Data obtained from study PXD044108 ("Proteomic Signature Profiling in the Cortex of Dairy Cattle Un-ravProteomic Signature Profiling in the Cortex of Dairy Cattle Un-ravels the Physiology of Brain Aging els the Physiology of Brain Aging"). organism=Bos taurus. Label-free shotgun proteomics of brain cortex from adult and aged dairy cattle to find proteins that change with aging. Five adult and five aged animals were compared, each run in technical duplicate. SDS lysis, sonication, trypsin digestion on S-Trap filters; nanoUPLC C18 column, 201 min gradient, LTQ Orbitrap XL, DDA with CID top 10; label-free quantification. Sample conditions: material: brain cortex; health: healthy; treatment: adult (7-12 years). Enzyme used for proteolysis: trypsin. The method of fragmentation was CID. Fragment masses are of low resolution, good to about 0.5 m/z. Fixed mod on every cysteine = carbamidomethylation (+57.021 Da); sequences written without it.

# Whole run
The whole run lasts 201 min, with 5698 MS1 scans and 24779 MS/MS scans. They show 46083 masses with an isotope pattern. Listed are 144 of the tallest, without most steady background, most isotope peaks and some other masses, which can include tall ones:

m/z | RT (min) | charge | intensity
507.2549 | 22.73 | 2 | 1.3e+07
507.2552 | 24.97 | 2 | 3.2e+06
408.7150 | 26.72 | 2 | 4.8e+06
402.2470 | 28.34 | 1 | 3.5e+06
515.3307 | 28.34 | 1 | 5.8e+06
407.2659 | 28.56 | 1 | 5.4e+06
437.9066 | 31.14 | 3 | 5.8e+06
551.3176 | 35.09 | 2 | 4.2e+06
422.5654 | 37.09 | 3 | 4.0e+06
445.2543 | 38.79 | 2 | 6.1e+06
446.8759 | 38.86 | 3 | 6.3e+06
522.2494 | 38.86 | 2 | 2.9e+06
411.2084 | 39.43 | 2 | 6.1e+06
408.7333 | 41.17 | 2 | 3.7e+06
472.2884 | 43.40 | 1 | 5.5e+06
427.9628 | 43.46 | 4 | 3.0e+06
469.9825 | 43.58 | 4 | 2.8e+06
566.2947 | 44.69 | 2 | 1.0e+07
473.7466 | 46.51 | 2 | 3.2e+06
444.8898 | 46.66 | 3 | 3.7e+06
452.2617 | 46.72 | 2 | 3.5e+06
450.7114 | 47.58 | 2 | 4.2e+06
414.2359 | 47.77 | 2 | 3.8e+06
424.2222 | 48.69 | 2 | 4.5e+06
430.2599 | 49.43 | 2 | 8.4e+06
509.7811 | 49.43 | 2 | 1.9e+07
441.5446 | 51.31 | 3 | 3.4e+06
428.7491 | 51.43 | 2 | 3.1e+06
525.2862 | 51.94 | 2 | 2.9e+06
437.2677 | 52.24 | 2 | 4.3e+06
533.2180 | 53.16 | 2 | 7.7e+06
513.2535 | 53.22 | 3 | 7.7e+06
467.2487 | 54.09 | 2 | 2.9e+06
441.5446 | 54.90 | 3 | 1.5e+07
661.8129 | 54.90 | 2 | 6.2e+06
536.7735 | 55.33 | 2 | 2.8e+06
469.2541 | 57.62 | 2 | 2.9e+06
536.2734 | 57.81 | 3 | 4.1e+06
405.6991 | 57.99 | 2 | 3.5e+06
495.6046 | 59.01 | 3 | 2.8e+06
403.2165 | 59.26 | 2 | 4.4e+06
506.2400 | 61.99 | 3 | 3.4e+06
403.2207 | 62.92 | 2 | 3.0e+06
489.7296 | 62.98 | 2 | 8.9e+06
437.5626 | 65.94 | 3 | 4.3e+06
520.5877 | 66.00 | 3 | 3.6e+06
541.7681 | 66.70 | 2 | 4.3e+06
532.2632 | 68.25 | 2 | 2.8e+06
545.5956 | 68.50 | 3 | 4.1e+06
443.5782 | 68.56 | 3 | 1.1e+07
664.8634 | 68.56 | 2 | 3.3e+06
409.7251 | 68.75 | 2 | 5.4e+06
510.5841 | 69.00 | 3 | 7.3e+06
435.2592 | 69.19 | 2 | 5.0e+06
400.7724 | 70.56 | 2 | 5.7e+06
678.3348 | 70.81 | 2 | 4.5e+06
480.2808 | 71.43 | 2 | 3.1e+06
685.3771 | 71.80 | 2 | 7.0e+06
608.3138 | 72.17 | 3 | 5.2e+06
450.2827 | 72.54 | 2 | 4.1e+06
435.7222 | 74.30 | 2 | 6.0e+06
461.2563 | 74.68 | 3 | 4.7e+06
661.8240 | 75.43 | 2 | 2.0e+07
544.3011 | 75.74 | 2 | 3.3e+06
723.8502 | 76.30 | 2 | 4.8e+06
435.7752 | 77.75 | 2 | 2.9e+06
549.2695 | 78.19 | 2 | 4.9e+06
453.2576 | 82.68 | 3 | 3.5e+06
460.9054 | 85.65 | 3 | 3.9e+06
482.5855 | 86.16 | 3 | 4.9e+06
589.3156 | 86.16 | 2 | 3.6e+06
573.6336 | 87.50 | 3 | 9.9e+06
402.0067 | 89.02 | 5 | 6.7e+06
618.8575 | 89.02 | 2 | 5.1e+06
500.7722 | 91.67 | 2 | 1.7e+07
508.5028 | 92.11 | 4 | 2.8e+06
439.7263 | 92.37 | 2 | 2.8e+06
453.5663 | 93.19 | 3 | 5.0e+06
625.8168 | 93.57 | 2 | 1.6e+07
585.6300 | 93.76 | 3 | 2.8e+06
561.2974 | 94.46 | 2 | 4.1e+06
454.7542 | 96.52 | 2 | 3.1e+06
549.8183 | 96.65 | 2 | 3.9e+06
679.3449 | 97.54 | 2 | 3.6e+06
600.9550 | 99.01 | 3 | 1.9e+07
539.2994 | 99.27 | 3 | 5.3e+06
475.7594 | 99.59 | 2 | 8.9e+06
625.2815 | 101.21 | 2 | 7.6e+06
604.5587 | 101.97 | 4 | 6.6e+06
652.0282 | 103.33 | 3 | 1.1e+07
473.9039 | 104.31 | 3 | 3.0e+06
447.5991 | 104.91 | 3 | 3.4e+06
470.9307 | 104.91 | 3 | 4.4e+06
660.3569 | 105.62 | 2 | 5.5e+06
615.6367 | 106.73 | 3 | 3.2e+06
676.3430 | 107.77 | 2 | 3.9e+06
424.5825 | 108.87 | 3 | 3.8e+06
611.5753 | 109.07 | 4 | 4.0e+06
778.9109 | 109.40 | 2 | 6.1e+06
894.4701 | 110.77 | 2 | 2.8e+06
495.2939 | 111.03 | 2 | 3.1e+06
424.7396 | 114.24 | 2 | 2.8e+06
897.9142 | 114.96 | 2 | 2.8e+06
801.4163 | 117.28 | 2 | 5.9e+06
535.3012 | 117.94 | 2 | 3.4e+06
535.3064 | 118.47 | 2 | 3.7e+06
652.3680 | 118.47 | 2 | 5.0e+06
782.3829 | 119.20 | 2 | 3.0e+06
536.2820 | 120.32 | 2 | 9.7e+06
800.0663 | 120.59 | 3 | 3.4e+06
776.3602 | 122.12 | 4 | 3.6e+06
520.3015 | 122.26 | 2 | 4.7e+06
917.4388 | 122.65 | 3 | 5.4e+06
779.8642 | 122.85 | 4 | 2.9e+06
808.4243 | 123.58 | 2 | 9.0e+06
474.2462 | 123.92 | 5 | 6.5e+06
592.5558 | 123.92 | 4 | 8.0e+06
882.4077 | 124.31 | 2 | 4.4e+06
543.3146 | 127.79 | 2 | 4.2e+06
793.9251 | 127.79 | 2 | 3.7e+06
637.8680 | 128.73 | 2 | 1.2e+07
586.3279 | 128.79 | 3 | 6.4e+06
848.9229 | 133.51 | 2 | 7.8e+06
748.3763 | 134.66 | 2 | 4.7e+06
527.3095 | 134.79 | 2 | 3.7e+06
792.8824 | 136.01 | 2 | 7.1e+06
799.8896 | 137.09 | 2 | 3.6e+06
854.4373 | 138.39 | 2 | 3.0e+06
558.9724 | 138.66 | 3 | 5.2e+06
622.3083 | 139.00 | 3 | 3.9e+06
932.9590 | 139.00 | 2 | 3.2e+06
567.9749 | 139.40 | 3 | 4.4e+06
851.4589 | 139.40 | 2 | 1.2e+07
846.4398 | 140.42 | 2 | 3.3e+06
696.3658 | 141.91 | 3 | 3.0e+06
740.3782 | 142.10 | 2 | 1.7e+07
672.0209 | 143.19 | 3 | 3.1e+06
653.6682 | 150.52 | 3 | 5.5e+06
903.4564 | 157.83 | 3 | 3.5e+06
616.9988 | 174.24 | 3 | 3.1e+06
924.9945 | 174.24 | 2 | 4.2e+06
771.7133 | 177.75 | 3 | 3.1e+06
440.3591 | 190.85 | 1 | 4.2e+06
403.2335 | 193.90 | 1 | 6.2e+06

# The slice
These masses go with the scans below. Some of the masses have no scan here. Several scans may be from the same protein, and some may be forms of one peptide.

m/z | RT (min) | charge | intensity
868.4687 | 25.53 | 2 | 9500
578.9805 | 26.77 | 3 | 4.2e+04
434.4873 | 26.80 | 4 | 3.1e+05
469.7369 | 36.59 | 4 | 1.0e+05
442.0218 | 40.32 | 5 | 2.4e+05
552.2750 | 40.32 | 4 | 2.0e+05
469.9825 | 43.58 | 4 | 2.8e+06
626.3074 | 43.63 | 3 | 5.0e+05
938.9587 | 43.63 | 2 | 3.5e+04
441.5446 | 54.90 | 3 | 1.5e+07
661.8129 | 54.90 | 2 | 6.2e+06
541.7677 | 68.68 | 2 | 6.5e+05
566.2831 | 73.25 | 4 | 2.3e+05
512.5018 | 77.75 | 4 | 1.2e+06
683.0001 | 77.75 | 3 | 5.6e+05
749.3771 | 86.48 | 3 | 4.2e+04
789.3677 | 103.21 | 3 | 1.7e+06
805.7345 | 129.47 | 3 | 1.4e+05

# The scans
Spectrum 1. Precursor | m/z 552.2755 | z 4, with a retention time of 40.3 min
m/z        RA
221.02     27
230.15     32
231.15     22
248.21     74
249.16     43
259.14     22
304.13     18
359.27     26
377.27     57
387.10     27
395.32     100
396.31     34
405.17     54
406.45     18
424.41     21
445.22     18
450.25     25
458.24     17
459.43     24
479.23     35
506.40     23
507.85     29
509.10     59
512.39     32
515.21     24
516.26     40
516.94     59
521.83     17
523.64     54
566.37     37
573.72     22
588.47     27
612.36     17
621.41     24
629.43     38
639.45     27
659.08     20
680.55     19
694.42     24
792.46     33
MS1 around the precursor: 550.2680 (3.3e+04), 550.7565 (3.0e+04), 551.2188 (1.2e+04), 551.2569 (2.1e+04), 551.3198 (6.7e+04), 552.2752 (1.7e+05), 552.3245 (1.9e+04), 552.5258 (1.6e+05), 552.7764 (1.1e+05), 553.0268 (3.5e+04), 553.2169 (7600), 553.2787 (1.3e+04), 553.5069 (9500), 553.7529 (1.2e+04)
Assignment: GSGKDGHHAAR(cit)TTHYGSLPQK (very likely, 85%)
Protein: Myelin basic protein (MBP, P02687)
Annotation:
445.22,b5
523.64,y14^3
566.37,y10^2
612.36,y6-NH3 or b18^3
621.41,b7-H2O
629.43,y6
639.45,b13^2 or b7
680.55,y12^2
792.46,y7

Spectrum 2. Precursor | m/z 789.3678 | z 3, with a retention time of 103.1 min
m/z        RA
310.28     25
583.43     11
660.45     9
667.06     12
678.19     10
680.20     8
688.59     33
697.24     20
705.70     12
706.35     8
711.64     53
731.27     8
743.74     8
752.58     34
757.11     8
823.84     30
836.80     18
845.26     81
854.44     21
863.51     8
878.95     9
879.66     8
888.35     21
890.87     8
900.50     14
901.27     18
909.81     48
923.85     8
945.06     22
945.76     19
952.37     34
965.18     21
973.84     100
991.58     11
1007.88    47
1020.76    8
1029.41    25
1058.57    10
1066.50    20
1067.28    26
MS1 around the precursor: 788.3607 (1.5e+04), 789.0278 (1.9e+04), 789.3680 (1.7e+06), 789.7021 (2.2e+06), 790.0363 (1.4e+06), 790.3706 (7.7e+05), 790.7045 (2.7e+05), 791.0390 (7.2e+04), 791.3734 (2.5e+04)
Assignment: FSWGAEGQKPGFGYGGR(cit)ASDYK (long shot, 25%)
Protein: Myelin basic protein (MBP, P02687), if the peptide is right
Annotation:
310.28,y2
583.43,y5
660.45,b6-H2O
678.19,b6
680.20,y13-NH3^2
688.59,y13^2
711.64,y20^3
752.58,y14^2
757.11,b14^2
845.26,y16^2
854.44,y8
863.51,b8
900.50,y17-H2O^2
909.81,y17^2
945.06,y18^2
973.84,y19^2
991.58,b9
1029.41,b20^2
1066.50,y20^2

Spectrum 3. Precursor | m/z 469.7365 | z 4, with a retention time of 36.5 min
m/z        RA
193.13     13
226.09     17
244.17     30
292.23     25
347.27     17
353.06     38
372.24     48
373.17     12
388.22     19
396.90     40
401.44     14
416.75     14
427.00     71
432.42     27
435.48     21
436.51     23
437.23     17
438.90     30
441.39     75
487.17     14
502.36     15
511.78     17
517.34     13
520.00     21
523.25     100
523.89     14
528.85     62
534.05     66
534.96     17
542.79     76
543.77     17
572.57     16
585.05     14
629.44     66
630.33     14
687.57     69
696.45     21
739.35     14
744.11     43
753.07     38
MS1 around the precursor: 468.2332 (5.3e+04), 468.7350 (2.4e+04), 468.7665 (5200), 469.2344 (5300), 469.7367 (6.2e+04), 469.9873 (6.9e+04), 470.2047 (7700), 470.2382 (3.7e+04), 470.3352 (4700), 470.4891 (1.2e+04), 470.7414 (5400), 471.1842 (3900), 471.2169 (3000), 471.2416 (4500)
Assignment: DGHHAARTTHYGSLPQK (near certain, 99%)
Protein: Myelin basic protein (MBP, P02687)
Annotation:
372.24,y3
373.17,y3 iso1
396.90,y7^2
416.75,b11^3
523.25,y14^3
542.79,b10^2
572.57,y5
629.44,y6
630.33,y6 iso1
696.45,b13^2
753.07,b14^2

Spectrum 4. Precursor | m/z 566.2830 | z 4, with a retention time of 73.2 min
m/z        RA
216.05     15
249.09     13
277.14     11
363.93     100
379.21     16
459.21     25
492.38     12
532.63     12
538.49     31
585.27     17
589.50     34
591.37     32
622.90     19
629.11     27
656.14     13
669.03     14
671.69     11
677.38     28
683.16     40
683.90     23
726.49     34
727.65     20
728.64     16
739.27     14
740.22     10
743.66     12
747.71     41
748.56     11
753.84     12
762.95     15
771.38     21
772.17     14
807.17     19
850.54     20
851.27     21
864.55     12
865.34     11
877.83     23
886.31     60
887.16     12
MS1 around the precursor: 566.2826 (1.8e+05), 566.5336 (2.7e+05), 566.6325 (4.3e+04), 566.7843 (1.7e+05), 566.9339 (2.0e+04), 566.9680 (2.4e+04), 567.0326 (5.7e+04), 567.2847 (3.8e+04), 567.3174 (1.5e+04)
Assignment: SKYLASASTM(ox)DHAR(cit)HGFLPR (very likely, 85%)
Protein: Myelin basic protein (MBP, P02687)
Annotation:
216.05,b2
363.93,y6^2
379.21,b3
492.38,b4
538.49,y14^3
589.50,y5
591.37,y16^3
677.38,y11^2
683.16,y18^3
726.49,y6
727.65,y6 iso1
771.38,y13^2
807.17,y14^2
850.54,y15^2
886.31,y16^2

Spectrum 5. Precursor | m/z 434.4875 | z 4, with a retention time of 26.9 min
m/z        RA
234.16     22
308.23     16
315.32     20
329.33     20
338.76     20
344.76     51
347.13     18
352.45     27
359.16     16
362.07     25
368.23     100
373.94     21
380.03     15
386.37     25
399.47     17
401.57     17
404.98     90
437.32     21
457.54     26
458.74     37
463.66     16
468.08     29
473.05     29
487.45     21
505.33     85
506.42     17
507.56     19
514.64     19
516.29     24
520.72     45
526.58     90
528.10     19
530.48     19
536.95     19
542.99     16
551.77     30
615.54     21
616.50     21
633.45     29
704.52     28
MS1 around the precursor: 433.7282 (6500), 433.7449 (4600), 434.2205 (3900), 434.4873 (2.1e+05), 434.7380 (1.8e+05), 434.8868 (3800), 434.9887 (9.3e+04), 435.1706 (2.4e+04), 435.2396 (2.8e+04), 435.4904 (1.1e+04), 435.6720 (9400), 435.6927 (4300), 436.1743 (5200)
Assignment: SAHKGLKGHDAQGTLSK (near certain, 99%)
Protein: Myelin basic protein (MBP, P02687)
Annotation:
234.16,y2
344.76,b10^3
347.13,y3
362.07,b7^2
368.23,b11^3
458.74,b9^2
505.33,y5
506.42,y5 iso1
507.56,y10^2 or b10-H2O^2
516.29,b10^2
526.58,y15^3
551.77,b11^2
633.45,y6
704.52,y7

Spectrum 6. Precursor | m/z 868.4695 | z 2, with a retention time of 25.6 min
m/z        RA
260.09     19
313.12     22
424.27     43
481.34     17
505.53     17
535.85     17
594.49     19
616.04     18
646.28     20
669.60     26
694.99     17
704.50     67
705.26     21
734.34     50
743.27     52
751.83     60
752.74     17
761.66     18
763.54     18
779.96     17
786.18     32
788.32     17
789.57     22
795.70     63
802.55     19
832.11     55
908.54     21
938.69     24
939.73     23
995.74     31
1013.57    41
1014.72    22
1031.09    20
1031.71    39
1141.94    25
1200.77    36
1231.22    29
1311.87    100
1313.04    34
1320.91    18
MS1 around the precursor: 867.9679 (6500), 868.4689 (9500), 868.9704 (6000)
Assignment: SAHKGLKGHDAQGTLSK as its M+1 isotope (near certain, 99%)
Protein: Myelin basic protein (MBP, P02687)
Annotation:
424.27,b4
481.34,b5
505.53,y5
594.49,b6
616.04,b12^2
694.99,b14^2
704.50,y7
751.83,b15^2
761.66,b8-H2O
802.55,y8-NH3
938.69,y9-H2O
1013.57,y10
1014.72,y10 iso1
1031.71,b10
1311.87,y13
1313.04,y13 iso1

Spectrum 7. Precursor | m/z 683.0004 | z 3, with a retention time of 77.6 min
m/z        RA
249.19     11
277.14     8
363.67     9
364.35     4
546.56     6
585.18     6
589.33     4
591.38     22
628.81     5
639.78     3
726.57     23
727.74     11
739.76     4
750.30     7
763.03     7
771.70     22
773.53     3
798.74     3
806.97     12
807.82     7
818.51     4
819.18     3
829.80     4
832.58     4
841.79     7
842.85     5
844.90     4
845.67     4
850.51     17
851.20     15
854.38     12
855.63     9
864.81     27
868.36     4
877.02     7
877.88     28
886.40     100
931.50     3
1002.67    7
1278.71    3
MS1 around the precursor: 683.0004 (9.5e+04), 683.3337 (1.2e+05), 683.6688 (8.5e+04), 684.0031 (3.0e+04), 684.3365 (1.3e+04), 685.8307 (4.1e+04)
Compared with scan 4, the neutral mass is about 215.12 Da lighter. The peaks in common include scan 4's y5, y6, y6^2, y13^2, y14^2, y15^2, y16^2 and y16^3. Moved by the same mass: that scan's b4 to 277.14 (b2 here).
Assignment: YLASASTM(ox)DHAR(cit)HGFLPR (very likely, 90%)
Protein: Myelin basic protein (MBP, P02687)
Annotation:
249.19,a2
277.14,b2
363.67,y6^2
546.56,y9^2
589.33,y5
591.38,y16^3
726.57,y6
727.74,y6 iso1
771.70,y13^2
806.97,y14^2
850.51,y15^2
877.02,y16-H2O^2
877.88,y16-NH3^2
886.40,y16^2

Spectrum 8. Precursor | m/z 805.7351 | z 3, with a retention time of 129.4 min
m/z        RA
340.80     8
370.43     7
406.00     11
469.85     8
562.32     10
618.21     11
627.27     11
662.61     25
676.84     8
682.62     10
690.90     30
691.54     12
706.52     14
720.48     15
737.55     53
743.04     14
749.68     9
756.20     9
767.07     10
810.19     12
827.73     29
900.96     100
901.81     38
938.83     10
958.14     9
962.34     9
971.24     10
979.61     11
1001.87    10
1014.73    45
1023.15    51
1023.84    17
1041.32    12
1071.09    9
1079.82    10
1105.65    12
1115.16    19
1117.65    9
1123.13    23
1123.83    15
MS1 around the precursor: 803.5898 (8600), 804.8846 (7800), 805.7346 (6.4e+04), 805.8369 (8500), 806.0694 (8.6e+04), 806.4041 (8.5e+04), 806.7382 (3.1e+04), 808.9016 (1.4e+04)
Assignment: GLSLSR(cit)FSWGAEGQKPGFGYGGR (very likely, 85%)
Protein: Myelin basic protein (MBP, P02687)
Annotation:
469.85,y9^2
562.32,y11^2
627.27,y12^2
662.61,y13^2
676.84,y19-NH3^3
690.90,y14^2
810.19,y8
827.73,y16^2
900.96,y17^2
979.61,y18^2
1023.15,y19^2
1079.82,y20^2
1123.13,y21^2

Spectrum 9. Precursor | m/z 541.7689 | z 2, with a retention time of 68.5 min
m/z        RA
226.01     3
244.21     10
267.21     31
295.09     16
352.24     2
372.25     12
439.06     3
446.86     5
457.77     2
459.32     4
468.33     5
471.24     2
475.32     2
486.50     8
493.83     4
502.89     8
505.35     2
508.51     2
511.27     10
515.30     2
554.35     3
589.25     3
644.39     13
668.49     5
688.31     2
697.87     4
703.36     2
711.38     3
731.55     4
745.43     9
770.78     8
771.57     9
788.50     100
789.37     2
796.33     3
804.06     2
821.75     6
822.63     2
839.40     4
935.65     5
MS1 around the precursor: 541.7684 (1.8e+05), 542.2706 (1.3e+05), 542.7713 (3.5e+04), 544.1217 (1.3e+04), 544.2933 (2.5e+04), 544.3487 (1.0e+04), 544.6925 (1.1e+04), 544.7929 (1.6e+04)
Assignment: FFGSDR(cit)GAPK (very likely, 90%)
Protein: Myelin basic protein (MBP, P02687)
Annotation:
244.21,y2
267.21,a2
295.09,b2
352.24,b3
372.25,y4
439.06,b4
468.33,y9^2
511.27,y5-H2O
554.35,b5
644.39,y6
711.38,b6
731.55,y7
771.57,y8-NH3
788.50,y8
789.37,y8 iso1
839.40,b8
935.65,y9

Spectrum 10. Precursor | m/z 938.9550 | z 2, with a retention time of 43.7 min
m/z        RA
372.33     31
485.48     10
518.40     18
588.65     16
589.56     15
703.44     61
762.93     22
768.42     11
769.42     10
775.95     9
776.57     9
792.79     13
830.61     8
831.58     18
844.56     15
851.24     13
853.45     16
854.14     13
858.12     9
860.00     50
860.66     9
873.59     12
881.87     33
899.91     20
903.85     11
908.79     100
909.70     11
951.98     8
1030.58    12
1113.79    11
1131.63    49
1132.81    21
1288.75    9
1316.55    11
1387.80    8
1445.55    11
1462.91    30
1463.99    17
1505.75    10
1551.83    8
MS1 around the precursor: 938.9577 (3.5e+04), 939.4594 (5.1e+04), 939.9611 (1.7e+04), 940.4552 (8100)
Assignment: DGHHAAR(cit)TTHYGSLPQK (very likely, 90%)
Protein: Myelin basic protein (MBP, P02687)
Annotation:
372.33,y3
485.48,y4
518.40,b5
792.79,y7
830.61,b8-NH3
881.87,y16^2
1030.58,y9
1113.79,y10-H2O
1131.63,y10
1132.81,y10 iso1
1288.75,y11
1505.75,b14

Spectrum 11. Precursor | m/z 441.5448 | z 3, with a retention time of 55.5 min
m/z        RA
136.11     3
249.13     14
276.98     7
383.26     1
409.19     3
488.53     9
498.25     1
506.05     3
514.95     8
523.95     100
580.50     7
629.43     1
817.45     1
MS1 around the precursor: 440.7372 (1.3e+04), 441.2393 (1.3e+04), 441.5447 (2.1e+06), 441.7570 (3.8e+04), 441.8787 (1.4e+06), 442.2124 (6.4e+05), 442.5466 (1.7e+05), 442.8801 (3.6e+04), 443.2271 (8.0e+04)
Relative to scan 7, this peptide measures about 724.37 Da lighter. The peaks in common include scan 7's b2. Shifted by that mass, divided by the ion's charge: scan 7's y13^2 to 409.19 (y7^2 here), y15^2 to 488.53 (y9^2 here), y16^2 to 523.95 (y10^2 here).
Assignment: YLASASTMDHAR (near certain, 99%)
Protein: Myelin basic protein (MBP, P02687)
Annotation:
249.13,a2
276.98,b2
383.26,y3
409.19,y7^2
488.53,y9^2
498.25,y4
506.05,b5
514.95,y10-H2O^2
523.95,y10^2
580.50,y11^2
629.43,y5
817.45,y7

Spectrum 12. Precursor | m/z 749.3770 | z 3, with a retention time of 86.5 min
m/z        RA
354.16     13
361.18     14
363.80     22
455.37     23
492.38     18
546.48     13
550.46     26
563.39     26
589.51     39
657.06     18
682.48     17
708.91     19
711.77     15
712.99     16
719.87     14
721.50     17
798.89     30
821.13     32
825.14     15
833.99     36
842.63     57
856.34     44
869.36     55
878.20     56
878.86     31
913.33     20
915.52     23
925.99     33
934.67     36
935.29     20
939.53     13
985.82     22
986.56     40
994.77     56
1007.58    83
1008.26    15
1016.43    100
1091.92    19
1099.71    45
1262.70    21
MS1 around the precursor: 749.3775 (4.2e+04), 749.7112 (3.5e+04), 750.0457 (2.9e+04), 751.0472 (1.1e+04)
Relative to scan 4, this peptide measures about 15.99 Da lighter. Recurring here: that scan's b4, y5 and y6^2. Moved by the same mass, divided by the ion's charge: that scan's y14^2 to 798.89, y15^2 to 842.63, y16^2 to 878.20.
Assignment: SKYLASASTMDHAR(cit)HGFLPR (likely, 80%)
Protein: Myelin basic protein (MBP, P02687), if the peptide is right
Annotation:
361.18,b3-H2O or b7^2
363.80,y6^2
455.37,b9^2 or b13^3
492.38,b4
546.48,y9^2 or b5-NH3
563.39,b5
589.51,y5
682.48,b13^2
719.87,y12^2
721.50,b7
798.89,y14^2
842.63,y15^2
878.20,y16^2
934.67,y17^2
1016.43,y18^2

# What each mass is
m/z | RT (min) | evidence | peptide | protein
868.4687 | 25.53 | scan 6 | SAHKGLKGHDAQGTLSK as its M+1 isotope | MBP
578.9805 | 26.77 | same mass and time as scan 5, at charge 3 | SAHKGLKGHDAQGTLSK | MBP
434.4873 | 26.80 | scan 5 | SAHKGLKGHDAQGTLSK | MBP
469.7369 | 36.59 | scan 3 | DGHHAARTTHYGSLPQK | MBP
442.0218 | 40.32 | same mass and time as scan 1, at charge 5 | GSGKDGHHAAR(cit)TTHYGSLPQK | MBP
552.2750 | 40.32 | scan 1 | GSGKDGHHAAR(cit)TTHYGSLPQK | MBP
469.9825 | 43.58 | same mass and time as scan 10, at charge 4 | DGHHAAR(cit)TTHYGSLPQK | MBP
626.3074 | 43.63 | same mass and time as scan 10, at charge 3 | DGHHAAR(cit)TTHYGSLPQK | MBP
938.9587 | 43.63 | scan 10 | DGHHAAR(cit)TTHYGSLPQK | MBP
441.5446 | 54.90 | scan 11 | YLASASTMDHAR | MBP
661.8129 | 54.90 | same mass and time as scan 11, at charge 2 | YLASASTMDHAR | MBP
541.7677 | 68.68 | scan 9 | FFGSDR(cit)GAPK | MBP
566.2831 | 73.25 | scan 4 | SKYLASASTM(ox)DHAR(cit)HGFLPR | MBP
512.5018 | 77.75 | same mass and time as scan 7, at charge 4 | YLASASTM(ox)DHAR(cit)HGFLPR | MBP
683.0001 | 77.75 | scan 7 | YLASASTM(ox)DHAR(cit)HGFLPR | MBP
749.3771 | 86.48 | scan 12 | SKYLASASTMDHAR(cit)HGFLPR (uncertain) | MBP, if the peptide is right
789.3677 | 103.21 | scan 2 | FSWGAEGQKPGFGYGGR(cit)ASDYK (only a guess) | MBP, if the peptide is right
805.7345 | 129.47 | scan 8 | GLSLSR(cit)FSWGAEGQKPGFGYGGR | MBP

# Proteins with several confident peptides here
- Scans 1, 3, 4, 5, 6, 7, 8, 9, 10 and 11: 8 peptides of Myelin basic protein (MBP, P02687). These scans cover residues 10-29, 42-51, 53-73, 107-129 and 135-151 of its 169 residues. Scans 2 and 12 may belong here too.